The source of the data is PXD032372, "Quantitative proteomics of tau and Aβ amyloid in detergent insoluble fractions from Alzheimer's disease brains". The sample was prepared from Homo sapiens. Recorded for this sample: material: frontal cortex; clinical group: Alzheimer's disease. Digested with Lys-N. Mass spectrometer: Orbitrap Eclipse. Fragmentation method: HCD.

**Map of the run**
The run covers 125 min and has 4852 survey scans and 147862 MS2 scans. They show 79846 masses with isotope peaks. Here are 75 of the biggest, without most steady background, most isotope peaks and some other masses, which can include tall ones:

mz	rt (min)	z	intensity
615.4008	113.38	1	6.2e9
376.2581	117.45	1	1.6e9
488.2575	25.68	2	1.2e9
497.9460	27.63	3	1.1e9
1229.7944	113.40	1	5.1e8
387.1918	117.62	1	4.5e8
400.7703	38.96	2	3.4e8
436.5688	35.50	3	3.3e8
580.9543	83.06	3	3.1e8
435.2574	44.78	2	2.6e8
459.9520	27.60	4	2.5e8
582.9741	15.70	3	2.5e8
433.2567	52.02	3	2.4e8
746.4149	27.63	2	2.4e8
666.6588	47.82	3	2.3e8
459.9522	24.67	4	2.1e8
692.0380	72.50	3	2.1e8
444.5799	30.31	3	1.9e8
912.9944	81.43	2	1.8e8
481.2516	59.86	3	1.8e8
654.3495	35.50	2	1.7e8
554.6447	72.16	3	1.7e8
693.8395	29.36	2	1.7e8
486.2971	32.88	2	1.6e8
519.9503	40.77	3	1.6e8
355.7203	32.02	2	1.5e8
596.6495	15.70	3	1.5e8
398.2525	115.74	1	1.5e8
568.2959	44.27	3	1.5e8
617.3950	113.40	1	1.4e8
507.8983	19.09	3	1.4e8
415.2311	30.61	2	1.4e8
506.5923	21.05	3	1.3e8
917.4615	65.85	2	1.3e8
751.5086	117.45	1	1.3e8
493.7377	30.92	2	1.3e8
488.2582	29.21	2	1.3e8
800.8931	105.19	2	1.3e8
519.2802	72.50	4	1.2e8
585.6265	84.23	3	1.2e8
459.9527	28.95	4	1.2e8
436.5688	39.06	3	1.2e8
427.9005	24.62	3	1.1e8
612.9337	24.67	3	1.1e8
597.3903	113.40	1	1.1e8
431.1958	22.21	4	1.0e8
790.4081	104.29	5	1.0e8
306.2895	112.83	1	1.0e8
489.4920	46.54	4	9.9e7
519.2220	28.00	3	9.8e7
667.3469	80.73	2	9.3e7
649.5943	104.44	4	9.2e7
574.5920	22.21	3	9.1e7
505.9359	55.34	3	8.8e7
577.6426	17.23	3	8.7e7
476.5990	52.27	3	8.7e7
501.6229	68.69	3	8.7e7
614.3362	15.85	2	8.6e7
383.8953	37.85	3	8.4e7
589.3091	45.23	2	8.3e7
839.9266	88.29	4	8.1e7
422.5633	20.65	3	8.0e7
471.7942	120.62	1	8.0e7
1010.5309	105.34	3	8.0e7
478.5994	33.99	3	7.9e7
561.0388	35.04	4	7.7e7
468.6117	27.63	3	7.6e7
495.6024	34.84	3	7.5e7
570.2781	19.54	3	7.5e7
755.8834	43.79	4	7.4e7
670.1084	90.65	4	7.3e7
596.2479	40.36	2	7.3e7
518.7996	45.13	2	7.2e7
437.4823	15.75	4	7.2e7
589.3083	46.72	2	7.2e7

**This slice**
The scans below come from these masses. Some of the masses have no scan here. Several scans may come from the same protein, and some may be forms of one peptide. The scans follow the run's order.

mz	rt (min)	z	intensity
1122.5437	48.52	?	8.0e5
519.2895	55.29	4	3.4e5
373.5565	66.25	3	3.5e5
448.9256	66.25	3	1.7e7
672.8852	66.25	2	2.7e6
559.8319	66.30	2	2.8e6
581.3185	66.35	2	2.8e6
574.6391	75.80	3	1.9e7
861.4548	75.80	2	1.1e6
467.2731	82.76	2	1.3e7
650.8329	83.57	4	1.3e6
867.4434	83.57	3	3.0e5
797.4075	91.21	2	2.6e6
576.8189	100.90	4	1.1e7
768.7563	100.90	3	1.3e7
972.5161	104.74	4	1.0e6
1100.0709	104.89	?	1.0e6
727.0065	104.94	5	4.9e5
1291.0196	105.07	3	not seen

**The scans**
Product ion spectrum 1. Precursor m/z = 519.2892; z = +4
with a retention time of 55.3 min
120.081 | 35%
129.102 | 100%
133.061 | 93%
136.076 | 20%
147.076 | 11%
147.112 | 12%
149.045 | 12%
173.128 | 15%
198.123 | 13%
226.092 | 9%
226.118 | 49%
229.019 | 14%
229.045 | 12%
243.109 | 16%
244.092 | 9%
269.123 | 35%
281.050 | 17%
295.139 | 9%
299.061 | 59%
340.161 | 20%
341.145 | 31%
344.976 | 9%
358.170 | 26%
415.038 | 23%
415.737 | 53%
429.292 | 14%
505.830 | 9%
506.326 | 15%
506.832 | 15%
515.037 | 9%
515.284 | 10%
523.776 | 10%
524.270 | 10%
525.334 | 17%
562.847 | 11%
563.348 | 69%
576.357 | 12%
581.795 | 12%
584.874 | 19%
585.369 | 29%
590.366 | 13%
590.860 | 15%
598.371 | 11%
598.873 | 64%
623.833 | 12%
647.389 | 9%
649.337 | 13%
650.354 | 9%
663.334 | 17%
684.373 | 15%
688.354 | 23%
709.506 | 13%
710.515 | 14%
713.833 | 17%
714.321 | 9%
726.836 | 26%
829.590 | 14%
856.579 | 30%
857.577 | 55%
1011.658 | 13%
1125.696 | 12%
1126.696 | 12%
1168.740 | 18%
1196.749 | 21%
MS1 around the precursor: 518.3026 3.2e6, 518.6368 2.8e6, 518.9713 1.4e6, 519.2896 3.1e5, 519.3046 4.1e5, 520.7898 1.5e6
Explained peaks: y1 +K at 147.112, y7++ at 415.737, y9++ +TD at 523.776, y11++ +SI at 623.833, y12++ +E at 688.354, y1-H2O at 129.102, precursor-NH3++++ at 515.037, precursor-NH3++++ iso1 at 515.284
Likeliest peptide: KEIKTVESITDIRADIDK (0.90)

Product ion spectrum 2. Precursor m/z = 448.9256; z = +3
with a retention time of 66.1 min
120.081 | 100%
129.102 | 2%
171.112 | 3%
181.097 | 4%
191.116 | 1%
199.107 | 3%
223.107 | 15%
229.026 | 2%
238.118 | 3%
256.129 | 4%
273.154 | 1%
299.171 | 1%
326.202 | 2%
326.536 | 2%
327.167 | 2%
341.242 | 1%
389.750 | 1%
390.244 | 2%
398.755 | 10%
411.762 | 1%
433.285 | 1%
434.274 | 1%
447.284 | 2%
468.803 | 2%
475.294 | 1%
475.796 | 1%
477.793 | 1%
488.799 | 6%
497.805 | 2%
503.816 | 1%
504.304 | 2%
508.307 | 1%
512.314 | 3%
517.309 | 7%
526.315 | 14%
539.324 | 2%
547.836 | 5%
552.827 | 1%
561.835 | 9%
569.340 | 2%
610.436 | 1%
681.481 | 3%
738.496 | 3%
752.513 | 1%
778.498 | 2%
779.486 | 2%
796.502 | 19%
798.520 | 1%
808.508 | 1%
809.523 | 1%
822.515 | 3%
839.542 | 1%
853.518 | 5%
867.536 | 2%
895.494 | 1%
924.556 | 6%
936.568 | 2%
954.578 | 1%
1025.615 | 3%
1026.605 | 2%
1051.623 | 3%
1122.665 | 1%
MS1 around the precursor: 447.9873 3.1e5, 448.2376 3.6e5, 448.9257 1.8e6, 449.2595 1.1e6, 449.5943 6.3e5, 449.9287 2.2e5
Explained peaks: y2 +FG at 223.107, b5 at 610.436, b6 +A at 681.481, b6++ at 341.242, b7 +D at 796.502, b7++ at 398.755, b8++ +P at 447.284, b9++ +T at 497.805, b10 +G at 1051.623, b10++ at 526.315, b11 +A at 1122.665, b11++ at 561.835, b7-H2O at 778.498, b7-H2O++ at 389.750, b7-NH3++ at 390.244, b9-H2O++ at 488.799, b10-H2O++ at 517.309, b11-H2O++ at 552.827, PT-CO internal at 171.112, PT-H2O internal at 181.097, PT internal at 199.107, PTG-H2O internal at 238.118, PTG internal at 256.129, PTGA internal at 327.167, imm(F) at 120.081
Likeliest peptide: KVRLLADPTGAFG (0.99)

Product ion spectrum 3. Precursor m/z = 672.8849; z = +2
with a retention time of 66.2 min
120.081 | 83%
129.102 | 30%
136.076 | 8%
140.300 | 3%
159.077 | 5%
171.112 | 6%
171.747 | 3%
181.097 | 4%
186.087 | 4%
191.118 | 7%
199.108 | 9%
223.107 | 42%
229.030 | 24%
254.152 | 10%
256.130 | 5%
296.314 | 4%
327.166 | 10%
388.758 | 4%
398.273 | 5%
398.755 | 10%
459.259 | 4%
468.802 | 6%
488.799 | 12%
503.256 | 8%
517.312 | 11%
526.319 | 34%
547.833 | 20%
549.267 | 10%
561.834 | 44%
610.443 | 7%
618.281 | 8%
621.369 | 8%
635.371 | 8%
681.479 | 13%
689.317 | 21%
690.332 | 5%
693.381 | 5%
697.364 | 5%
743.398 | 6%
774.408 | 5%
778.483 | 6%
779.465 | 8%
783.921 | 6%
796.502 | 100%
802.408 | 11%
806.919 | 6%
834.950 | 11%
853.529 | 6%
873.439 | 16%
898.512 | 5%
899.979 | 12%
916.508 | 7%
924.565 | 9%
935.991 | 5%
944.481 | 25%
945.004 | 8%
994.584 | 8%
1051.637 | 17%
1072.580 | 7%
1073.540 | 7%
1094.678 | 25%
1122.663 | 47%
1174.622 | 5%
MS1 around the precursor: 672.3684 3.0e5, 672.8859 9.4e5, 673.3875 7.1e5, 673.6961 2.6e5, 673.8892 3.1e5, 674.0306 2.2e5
Same neutral mass as scan 2, in a different charge state and at about the same time. Shared peaks include scan 2's b6, b7, b7++, b10, b10++, b11, b11++ and y2.
Explained peaks: y2 +FG at 223.107, y6 at 549.267, b5 at 610.443, b6 +A at 681.479, b7 +D at 796.502, b7++ at 398.755, b10 +PTG at 1051.637, b10++ at 526.319, b11 +A at 1122.663, b11++ at 561.834, b12++ +F at 635.371, b7-H2O at 778.483, b7-NH3 at 779.465, b9-H2O++ at 488.799, b10-H2O++ at 517.312, TG internal at 159.077, PT-CO internal at 171.112, PT-H2O internal at 181.097, PT internal at 199.108, PTG internal at 256.130, PTGA internal at 327.166, imm(F) at 120.081
Likeliest peptide: KVRLLADPTGAFG (0.99)

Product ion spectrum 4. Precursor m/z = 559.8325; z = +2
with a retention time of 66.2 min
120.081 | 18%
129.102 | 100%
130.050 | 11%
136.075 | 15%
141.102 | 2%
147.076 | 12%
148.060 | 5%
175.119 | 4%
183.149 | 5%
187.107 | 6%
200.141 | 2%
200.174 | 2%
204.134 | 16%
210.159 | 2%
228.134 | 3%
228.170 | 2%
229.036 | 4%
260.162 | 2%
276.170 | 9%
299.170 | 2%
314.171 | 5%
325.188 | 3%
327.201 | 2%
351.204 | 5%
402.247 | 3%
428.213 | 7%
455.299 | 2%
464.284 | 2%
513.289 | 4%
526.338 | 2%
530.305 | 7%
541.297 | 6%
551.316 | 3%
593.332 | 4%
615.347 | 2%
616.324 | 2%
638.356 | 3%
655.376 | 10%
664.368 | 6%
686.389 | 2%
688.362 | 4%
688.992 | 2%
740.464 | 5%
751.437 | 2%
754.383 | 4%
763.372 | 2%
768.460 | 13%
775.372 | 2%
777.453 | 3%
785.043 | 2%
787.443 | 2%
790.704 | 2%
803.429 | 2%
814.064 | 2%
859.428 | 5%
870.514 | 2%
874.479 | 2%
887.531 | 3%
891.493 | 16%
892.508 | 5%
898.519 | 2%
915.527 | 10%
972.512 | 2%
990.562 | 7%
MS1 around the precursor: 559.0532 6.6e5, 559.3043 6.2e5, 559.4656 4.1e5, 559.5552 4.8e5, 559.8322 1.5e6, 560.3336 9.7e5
Explained peaks: y2 +KG at 204.134, y3 +F at 351.204, y4 +L at 464.284, y5 +E at 593.332, y6 +A at 664.368, y7 +L at 777.453, y8 +N at 891.493, y9 +V at 990.562, b2 +KV at 228.170, b4 +NL at 455.299, b5 +A at 526.338, b6 +E at 655.376, b7 +L at 768.460, b8 +F at 915.527, y2-NH3 at 187.107, y8-NH3 at 874.479, b2-H2O at 210.159, b3-NH3 at 325.188, b6-NH3 at 638.356, b7-NH3 at 751.437, b8-NH3 at 898.519, a2 at 200.174, a7 at 740.464, a8 at 887.531, precursor-NH3++ at 551.316, NLA internal at 299.170, LAE internal at 314.171, VNL internal at 327.201, NLAE internal at 428.213, imm(F) at 120.081
Likeliest peptide: KVNLAELFKG (0.99)
Likely also present: KLLVGSEDYGRDLTGVQNLR, 4+, precursor 559.05. Ions: y1 at 175.119, y3 at 402.247, y4 at 530.305, y6 at 686.389, y7 at 787.443

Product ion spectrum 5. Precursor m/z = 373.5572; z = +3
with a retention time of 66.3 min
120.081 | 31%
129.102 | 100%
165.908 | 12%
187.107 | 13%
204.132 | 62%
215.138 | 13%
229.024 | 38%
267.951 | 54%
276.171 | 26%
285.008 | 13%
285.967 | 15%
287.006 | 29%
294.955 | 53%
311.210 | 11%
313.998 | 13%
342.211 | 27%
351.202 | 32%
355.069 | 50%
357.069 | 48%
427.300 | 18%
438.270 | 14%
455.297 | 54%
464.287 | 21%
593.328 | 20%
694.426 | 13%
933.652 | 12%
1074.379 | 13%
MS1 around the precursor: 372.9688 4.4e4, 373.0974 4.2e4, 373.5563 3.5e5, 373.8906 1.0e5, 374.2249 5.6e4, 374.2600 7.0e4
Same neutral mass as scan 4, at another charge and at about the same time. Shared peaks include that scan's b4, y2, y3, y4 and y5.
Explained peaks: y2 +KG at 204.132, y3 +F at 351.202, y4 +L at 464.287, y5 +E at 593.328, b3 +KVN at 342.211, b4 +L at 455.297, y2-NH3 at 187.107, b4-NH3 at 438.270, a4 at 427.300, imm(F) at 120.081
Likeliest peptide: KVNLAELFKG (0.99)

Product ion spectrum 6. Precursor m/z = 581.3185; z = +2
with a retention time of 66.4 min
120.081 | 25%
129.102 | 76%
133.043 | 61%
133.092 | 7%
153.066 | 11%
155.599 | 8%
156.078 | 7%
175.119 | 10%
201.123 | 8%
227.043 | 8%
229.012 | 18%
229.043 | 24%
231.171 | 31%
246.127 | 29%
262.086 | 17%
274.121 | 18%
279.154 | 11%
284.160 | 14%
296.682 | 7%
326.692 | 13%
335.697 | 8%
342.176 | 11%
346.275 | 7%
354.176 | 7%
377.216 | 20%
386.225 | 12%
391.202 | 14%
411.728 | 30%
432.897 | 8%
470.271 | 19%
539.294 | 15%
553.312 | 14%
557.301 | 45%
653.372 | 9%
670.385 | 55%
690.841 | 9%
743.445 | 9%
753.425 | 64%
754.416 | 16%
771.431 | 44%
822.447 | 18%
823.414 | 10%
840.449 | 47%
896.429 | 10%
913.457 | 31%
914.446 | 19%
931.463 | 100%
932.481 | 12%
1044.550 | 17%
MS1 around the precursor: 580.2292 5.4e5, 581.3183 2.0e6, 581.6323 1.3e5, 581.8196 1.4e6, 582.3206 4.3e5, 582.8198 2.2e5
Explained peaks: y2 +LV at 231.171, y3 +C[+57.0215] at 391.202, b4 at 470.271, b5 +S at 557.301, b5++ at 279.154, b6 +L at 670.385, b6++ at 335.697, b7 +T at 771.431, b7++ at 386.225, b8 +C[+57.0215] at 931.463, b9 +L at 1044.550, b3-NH3 at 354.176, b5-H2O at 539.294, b6-H2O++ at 326.692, b7-H2O at 753.425, b7-NH3 at 754.416, b7-H2O++ at 377.216, b8-H2O at 913.457, b8-NH3 at 914.446, SL internal at 201.123, C[+57.0215]L-CO internal at 246.127, TC[+57.0215] internal at 262.086, C[+57.0215]L internal at 274.121, NQV internal at 342.176, imm(C(cam)) at 133.043
Likeliest peptide: KNQVSLTC[+57.0215]LV (0.99)

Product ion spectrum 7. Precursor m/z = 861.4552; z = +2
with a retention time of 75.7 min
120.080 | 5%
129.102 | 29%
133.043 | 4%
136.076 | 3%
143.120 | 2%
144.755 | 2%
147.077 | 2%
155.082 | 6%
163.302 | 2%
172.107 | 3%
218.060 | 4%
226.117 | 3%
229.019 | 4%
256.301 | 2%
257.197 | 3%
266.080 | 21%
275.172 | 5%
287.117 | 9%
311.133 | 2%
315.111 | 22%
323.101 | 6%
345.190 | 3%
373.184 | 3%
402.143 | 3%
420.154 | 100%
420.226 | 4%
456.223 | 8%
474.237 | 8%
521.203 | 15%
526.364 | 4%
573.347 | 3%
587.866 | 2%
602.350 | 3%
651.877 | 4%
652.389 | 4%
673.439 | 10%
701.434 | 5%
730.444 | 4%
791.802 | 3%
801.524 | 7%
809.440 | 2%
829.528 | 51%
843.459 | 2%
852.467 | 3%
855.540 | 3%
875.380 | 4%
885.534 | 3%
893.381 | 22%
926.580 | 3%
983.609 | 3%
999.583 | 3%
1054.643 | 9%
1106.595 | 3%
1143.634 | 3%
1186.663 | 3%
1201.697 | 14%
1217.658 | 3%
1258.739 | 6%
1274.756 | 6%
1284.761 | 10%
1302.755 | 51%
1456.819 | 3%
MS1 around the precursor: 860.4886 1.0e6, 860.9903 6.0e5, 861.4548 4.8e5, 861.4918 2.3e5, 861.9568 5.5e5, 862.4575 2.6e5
Explained peaks: y2 +C[+57.0215]S at 266.080, y3 +G at 323.101, y4 +P at 420.154, y5 +T at 521.203, y9 at 893.381, b2 +KK at 257.197, b6 at 673.439, b8 +GV at 829.528, b9 +P at 926.580, b10 +G at 983.609, b11 +A at 1054.643, b12 +F at 1201.697, b13 +T at 1302.755, b13++ at 651.877, b15 +PG at 1456.819, y4-H2O at 402.143, a13 at 1274.756, PG internal at 155.082, GC[+57.0215] internal at 218.060, PGA internal at 226.117, PGC[+57.0215] internal at 315.111, PGAF internal at 373.184, PGAFT internal at 474.237, imm(F) at 120.080, imm(C(cam)) at 133.043
Likeliest peptide: KKGVLFGVPGAFTPGC[+57.0215]S (0.99)

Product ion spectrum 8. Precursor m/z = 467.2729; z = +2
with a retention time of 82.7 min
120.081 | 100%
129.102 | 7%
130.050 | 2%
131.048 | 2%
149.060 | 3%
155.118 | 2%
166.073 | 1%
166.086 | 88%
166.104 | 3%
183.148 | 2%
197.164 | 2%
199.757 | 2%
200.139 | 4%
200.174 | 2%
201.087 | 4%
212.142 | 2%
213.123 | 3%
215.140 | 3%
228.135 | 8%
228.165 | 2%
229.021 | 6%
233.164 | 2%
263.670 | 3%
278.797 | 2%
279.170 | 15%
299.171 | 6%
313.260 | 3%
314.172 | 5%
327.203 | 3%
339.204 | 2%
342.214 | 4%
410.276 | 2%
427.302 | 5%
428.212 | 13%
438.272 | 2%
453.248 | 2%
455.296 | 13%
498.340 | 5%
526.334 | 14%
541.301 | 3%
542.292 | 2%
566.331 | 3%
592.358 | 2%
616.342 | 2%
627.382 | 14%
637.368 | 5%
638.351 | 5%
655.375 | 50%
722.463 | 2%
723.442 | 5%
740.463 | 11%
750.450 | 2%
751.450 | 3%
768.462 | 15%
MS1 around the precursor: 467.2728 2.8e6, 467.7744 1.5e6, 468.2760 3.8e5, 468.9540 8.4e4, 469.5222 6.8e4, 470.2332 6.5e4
Compared with scan 5, this peptide measures about 185.12 Da lighter. Recurring here: that scan's b3 and b4. Shifted by that mass: that scan's y3 to 166.086 (y1 here), y4 to 279.170 (y2 here).
Explained peaks: y1 +F at 166.086, y2 +L at 279.170, b3 +KVN at 342.214, b4 +L at 455.296, b5 +A at 526.334, b5++ at 263.670, b6 +E at 655.375, b7 +L at 768.462, b4-NH3 at 438.272, b6-H2O at 637.368, b6-NH3 at 638.351, b7-H2O at 750.450, a2 at 200.174, a4 at 427.302, a5 at 498.340, a6 at 627.382, a7 at 740.463, NL-CO internal at 200.139, AE internal at 201.087, NL internal at 228.135, NLA internal at 299.171, LAE internal at 314.172, VNL internal at 327.203, NLAE internal at 428.212, imm(F) at 120.081
Likeliest peptide: KVNLAELF (0.99)

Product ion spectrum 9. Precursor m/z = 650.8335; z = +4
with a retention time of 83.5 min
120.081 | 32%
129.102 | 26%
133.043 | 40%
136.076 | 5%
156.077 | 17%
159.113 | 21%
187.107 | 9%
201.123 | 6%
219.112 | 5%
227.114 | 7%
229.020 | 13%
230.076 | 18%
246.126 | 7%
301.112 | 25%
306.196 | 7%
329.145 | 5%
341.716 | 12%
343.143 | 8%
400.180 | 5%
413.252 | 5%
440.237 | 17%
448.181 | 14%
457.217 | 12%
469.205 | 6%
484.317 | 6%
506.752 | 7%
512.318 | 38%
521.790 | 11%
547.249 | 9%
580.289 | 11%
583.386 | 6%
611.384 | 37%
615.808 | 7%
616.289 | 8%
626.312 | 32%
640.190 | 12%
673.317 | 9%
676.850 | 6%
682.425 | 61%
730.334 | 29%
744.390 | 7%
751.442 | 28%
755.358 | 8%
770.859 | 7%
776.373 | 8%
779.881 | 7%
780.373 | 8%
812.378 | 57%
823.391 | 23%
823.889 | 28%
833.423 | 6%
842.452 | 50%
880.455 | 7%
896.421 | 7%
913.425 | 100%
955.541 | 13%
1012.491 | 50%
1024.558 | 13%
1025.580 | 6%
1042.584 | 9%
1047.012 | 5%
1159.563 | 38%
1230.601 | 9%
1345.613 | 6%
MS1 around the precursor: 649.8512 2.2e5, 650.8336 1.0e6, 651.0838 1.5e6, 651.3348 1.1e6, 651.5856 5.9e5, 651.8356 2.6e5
Explained peaks: y1 +H at 156.077, y2 +A at 227.114, y4 +GR at 440.237, y5 +W at 626.312, y6 +E at 755.358, y7 +G at 812.378, y8 +T at 913.425, y8++ at 457.217, y9 +V at 1012.491, y9++ at 506.752, y10 +F at 1159.563, y10++ at 580.289, y11 +A at 1230.601, y11++ at 615.808, y12 +D at 1345.613, y12++ at 673.317, y13++ +N at 730.334, y14++ +V at 779.881, y15++ +S at 823.391, b4 at 413.252, b5 +V at 512.318, b6 +V at 611.384, b6++ at 306.196, b7 +A at 682.425, b7++ at 341.716, b8 +C[+57.0215] at 842.452, b9 +L at 955.541, b10 +S at 1042.584, b10++ at 521.790, y14-H2O++ at 770.859, b10-H2O at 1024.558, b13-H2O++ at 676.850, SV-CO internal at 159.113, SV internal at 187.107, LS internal at 201.123, AF internal at 219.112, ND internal at 230.076, NDA internal at 301.112, VND internal at 329.145, VNDA internal at 400.180, NDAF internal at 448.181, imm(F) at 120.081, imm(C(cam)) at 133.043, y15++ iso1 at 823.889
Likeliest peptide: KGVQVVAC[+57.0215]LSVNDAFVTGEWGRAH (0.99)

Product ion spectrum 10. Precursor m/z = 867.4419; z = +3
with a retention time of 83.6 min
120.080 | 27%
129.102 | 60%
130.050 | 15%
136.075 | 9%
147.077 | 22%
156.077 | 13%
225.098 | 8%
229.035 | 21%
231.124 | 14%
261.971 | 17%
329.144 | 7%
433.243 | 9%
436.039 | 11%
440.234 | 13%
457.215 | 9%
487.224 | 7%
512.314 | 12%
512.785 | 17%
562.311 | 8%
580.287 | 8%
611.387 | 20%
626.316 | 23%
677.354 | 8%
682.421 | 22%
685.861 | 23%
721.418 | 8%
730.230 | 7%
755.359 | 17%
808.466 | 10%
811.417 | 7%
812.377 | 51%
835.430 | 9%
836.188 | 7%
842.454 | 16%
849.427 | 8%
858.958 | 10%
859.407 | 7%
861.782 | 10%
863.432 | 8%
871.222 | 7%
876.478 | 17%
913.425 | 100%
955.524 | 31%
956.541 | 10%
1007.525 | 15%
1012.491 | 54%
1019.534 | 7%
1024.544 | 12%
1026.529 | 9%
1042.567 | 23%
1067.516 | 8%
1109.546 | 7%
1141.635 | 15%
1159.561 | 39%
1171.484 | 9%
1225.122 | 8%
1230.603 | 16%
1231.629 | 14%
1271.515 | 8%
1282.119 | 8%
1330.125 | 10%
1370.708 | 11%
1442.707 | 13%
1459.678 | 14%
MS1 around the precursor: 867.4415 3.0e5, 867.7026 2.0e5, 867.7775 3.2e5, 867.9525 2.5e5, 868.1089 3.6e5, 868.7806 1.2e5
The same neutral mass as scan 9, at another charge and at about the same time. Recurring here: that scan's y6, y7, y8, y8++, y9, y10, y10++ and y11.
Explained peaks: y1 +H at 156.077, y4 +GRA at 440.234, y5 +W at 626.316, y6 +E at 755.359, y7 +G at 812.377, y8 +T at 913.425, y8++ at 457.215, y9 +V at 1012.491, y10 +F at 1159.561, y10++ at 580.287, y11 +A at 1230.603, y13 +ND at 1459.678, b5 at 512.314, b6 +V at 611.387, b7 +A at 682.421, b8 +C[+57.0215] at 842.454, b9 +L at 955.524, b10 +S at 1042.567, b11 +V at 1141.635, b13 +ND at 1370.708, b13++ at 685.861, b21++ at 1109.546, b10-H2O at 1024.544, b10-H2O++ at 512.785, b11-H2O++ at 562.311, b13-NH3++ at 677.354, b16-H2O++ at 835.430, VND internal at 329.144, imm(F) at 120.080
Likeliest peptide: KGVQVVAC[+57.0215]LSVNDAFVTGEWGRAH (0.99)

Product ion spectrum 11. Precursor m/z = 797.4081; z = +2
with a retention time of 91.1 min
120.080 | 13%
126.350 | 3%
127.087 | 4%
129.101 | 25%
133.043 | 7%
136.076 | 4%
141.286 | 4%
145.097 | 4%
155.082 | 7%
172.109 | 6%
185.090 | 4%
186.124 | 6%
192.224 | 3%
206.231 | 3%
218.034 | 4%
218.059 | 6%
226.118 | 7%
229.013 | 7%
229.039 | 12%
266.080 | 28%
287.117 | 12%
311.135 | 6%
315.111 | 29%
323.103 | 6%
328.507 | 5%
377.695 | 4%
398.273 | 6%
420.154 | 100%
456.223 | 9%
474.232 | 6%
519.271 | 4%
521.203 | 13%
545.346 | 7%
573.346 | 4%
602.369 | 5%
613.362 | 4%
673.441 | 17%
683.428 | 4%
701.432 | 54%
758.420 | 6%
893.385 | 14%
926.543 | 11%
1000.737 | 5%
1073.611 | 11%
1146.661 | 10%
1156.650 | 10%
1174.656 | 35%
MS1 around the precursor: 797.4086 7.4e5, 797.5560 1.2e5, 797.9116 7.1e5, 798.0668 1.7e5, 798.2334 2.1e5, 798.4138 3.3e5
Against scan 7, the neutral mass is about 128.09 Da lighter. Recurring here: scan 7's y2, y3, y4, y5 and y9. Moved by the same mass: scan 7's b6 to 545.346 (b5 here), b8 to 701.432 (b7 here), b11 to 926.543 (b10 here), b12 to 1073.611 (b11 here), b13 to 1174.656 (b12 here).
Explained peaks: y2 +C[+57.0215]S at 266.080, y3 +G at 323.103, y4 +P at 420.154, y5 +T at 521.203, y9 at 893.385, b2 +KG at 186.124, b4 +VL at 398.273, b5 +F at 545.346, b6 +G at 602.369, b7 +V at 701.432, b10 +PGA at 926.543, b11 +F at 1073.611, b12 +T at 1174.656, b7-H2O at 683.428, b12-H2O at 1156.650, a7 at 673.441, a12 at 1146.661, PG-CO internal at 127.087, PG internal at 155.082, GC[+57.0215] internal at 218.059, PGA internal at 226.118, PGC[+57.0215] internal at 315.111, PGAFT internal at 474.232, imm(F) at 120.080, imm(C(cam)) at 133.043
Likeliest peptide: KGVLFGVPGAFTPGC[+57.0215]S (0.99)

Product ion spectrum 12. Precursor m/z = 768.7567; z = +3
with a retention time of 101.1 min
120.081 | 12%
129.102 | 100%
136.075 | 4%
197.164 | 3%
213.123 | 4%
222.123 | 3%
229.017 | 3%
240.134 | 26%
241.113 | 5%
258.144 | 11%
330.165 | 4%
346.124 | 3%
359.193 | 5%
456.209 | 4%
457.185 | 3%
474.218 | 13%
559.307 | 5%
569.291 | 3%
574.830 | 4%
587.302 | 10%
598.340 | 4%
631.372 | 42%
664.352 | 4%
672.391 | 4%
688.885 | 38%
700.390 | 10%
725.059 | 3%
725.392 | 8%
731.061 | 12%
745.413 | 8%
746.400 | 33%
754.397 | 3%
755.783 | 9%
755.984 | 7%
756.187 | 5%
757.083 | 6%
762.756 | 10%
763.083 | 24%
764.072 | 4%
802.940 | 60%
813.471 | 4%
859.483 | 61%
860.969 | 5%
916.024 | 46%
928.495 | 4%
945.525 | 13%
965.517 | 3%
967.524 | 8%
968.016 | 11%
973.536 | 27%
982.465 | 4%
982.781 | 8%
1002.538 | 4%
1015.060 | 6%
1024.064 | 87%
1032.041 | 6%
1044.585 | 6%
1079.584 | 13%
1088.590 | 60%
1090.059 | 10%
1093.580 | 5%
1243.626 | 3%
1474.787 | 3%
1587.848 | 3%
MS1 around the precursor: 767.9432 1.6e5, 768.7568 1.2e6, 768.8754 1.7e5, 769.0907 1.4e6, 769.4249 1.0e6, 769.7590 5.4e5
Explained peaks: y11++ at 631.372, y12++ +D at 688.885, y13++ +D at 746.400, y14++ +L at 802.940, y15++ +L at 859.483, y16++ +L at 916.024, y17++ +D at 973.536, y18++ +T at 1024.064, y19++ +E at 1088.590, b2 +KE at 258.144, b3 +T at 359.193, b4 +D at 474.218, b5 +L at 587.302, b6 +L at 700.390, b7 +L at 813.471, b8 +D at 928.495, y5-NH3 at 598.340, y6-NH3 at 745.413, y8-NH3 at 945.525, y9-NH3 at 1044.585, y14-NH3 at 1587.848, y18-H2O++ at 1015.060, y19-H2O++ at 1079.584, b2-H2O at 240.134, b4-H2O at 456.209, b5-H2O at 569.291, a5 at 559.307, a6 at 672.391, precursor-H2O+++ at 762.756, precursor-NH3+++ at 763.083, TDL internal at 330.165, ETD internal at 346.124, imm(F) at 120.081
Likeliest peptide: KETDLLLDDSLVSIFGNRRL (0.99)

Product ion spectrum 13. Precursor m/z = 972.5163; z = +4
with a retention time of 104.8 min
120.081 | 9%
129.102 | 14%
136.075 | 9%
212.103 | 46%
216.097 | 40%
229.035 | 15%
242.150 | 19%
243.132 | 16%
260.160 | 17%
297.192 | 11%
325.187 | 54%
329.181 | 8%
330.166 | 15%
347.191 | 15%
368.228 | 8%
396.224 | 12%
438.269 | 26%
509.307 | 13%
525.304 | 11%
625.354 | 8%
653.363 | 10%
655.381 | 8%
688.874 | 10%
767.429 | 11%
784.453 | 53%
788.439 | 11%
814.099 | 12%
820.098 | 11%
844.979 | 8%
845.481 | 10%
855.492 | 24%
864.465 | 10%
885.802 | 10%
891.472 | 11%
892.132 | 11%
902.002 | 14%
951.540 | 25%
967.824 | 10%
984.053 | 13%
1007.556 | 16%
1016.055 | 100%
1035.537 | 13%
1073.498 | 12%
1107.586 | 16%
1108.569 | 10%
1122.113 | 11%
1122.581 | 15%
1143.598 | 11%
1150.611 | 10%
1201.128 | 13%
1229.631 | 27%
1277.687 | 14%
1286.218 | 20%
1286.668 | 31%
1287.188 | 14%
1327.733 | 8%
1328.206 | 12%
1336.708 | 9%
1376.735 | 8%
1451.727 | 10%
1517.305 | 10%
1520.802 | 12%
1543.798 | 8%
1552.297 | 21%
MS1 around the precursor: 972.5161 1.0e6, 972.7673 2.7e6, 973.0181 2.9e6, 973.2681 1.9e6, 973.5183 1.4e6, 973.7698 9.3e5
Explained peaks: y2 +QL at 260.160, y3 +S at 347.191, y7 at 784.453, y8 +A at 855.492, b7 at 864.465, b12 at 1376.735, b12++ at 688.874, b14++ +KA at 788.439, b15++ +L at 844.979, b16++ +N at 902.002, b17++ +V at 951.540, b18++ +E at 1016.055, b21++ +PDG at 1150.611, b22++ +T at 1201.128, b23++ +G at 1229.631, b23+++ at 820.098, b25++ +LT at 1336.708, b25+++ at 891.472, b29++ at 1552.297, y2-H2O at 242.150, y2-NH3 at 243.132, y3-H2O at 329.181, y3-NH3 at 330.166, y7-NH3 at 767.429, b18-NH3++ at 1007.556, b25-NH3++ at 1328.206, b27-NH3++ at 1451.727, b29-NH3++ at 1543.798, PN internal at 212.103, SQ internal at 216.097, PNI internal at 325.187, LAPN internal at 396.224, PNII internal at 438.269, PNIIS internal at 525.304, PNIISQ internal at 653.363, imm(F) at 120.081, b15++ iso1 at 845.481
Likeliest peptide: KRFSM[+15.9949]VVQDGIVKALNVEPDGTGLTC[+57.0215]SLAPNIISQL (0.90)

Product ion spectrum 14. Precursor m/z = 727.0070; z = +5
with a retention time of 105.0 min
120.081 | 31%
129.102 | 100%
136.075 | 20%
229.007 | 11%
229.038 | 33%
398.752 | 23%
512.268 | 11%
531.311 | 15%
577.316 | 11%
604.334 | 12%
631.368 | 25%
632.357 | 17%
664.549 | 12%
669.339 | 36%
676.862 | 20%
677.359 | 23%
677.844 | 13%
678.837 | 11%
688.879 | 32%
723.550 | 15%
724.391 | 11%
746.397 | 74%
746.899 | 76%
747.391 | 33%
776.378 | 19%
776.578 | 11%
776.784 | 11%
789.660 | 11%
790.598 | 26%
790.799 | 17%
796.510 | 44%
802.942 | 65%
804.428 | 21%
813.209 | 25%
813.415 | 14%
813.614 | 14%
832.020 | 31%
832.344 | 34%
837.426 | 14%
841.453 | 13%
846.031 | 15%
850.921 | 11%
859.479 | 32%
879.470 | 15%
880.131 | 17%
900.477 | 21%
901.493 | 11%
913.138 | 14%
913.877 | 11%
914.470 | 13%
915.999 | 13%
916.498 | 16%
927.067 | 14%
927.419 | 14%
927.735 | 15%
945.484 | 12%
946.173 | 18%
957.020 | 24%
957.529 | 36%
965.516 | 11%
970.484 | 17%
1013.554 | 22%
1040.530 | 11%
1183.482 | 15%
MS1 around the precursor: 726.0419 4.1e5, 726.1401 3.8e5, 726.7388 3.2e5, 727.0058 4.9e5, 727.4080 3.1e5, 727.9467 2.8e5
Explained peaks: y9++ at 531.311, y11++ +SL at 631.368, y12++ +D at 688.879, y13++ +D at 746.397, y14++ +L at 802.942, y15++ +L at 859.479, y24+++ at 879.470, y25+++ +T at 913.138, y26+++ +P at 945.484, b7 at 796.510, b7++ at 398.752, b17++ at 900.477, b18++ +L at 957.020, b19++ +L at 1013.554, imm(F) at 120.081, y13++ iso1 at 746.899, b18++ iso1 at 957.529
Likeliest peptide: KVRLLADPTGAFGKETDLLLDDSLVSIFGNRRL isolated at M+1 (0.90)

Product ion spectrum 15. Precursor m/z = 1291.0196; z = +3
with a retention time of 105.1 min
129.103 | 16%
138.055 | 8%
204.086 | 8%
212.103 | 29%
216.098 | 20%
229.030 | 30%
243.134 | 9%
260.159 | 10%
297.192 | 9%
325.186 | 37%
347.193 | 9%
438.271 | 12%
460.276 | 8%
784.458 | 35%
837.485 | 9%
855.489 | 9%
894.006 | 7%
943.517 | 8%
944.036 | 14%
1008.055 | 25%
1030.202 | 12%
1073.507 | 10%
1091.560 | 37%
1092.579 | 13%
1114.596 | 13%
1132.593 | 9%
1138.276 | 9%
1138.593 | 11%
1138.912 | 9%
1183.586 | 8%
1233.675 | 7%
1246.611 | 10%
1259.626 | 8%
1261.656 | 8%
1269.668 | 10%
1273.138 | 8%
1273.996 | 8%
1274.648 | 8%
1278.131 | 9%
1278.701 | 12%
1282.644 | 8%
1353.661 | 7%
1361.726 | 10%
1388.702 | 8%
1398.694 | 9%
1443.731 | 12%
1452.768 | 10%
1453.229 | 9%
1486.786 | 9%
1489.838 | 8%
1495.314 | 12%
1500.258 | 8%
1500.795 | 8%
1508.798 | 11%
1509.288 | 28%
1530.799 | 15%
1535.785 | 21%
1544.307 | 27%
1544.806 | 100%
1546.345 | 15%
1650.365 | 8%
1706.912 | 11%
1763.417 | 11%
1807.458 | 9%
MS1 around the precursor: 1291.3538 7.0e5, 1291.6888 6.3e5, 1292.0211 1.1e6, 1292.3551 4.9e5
Relative to scan 13, this peptide measures about 16.00 Da lighter. Recurring here: scan 13's y2, y3, y7 and y8. Moved by the same mass, divided by the ion's charge: scan 13's b16++ to 894.006, b18++ to 1008.055, b29++ to 1544.307.
Explained peaks: y2 +QL at 260.159, y3 +S at 347.193, y4 +I at 460.276, y7 +PNI at 784.458, y8 +A at 855.489, y14 at 1486.786, b9 at 1091.560, b11 +GI at 1261.656, b16++ at 894.006, b18++ +VE at 1008.055, b28++ at 1508.798, b29++ +A at 1544.307, y2-NH3 at 243.134, y8-H2O at 837.485, b24-NH3++ at 1269.668, b27-NH3++ at 1443.731, b28-NH3++ at 1500.258, b29-NH3++ at 1535.785, a11 at 1233.675, GTG internal at 216.098, PNI internal at 325.186, PNII internal at 438.271, b28++ iso1 at 1509.288
Likeliest peptide: KRFSMVVQDGIVKALNVEPDGTGLTC[+57.0215]SLAPNIISQL (0.90)

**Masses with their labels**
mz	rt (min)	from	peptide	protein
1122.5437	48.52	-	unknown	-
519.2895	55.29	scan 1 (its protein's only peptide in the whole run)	KEIKTVESITDIRADIDK	LAMP1 (rests on one peptide)
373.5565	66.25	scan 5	KVNLAELFKG	PRDX5
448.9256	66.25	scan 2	KVRLLADPTGAFG	PRDX5
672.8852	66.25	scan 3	KVRLLADPTGAFG	PRDX5
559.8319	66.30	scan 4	KVNLAELFKG	PRDX5
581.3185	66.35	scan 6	KNQVSLTC[+57.0215]LV	Immunoglobulin gamma-1 heavy chain (P0DOX5) (or a close relative)
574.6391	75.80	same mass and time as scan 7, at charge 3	KKGVLFGVPGAFTPGC[+57.0215]S	PRDX5
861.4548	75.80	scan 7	KKGVLFGVPGAFTPGC[+57.0215]S	PRDX5
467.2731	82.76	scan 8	KVNLAELF	PRDX5
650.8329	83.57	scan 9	KGVQVVAC[+57.0215]LSVNDAFVTGEWGRAH	PRDX5
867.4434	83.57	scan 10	KGVQVVAC[+57.0215]LSVNDAFVTGEWGRAH	PRDX5
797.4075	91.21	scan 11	KGVLFGVPGAFTPGC[+57.0215]S	PRDX5
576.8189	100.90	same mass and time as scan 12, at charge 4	KETDLLLDDSLVSIFGNRRL	PRDX5
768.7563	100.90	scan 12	KETDLLLDDSLVSIFGNRRL	PRDX5
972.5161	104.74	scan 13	KRFSM[+15.9949]VVQDGIVKALNVEPDGTGLTC[+57.0215]SLAPNIISQL	PRDX5
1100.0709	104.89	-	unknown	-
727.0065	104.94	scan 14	KVRLLADPTGAFGKETDLLLDDSLVSIFGNRRL isolated at M+1	PRDX5
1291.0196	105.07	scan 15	KRFSMVVQDGIVKALNVEPDGTGLTC[+57.0215]SLAPNIISQL	PRDX5

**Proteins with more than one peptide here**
- Scans 2, 3, 4, 5, 7, 8, 9, 10, 11, 12, 13, 14 and 15: 9 peptides of Peroxiredoxin-5, mitochondrial (PRDX5, P30044). These scans cover residues 75-101, 118-141 and 146-214 of its 214 residues.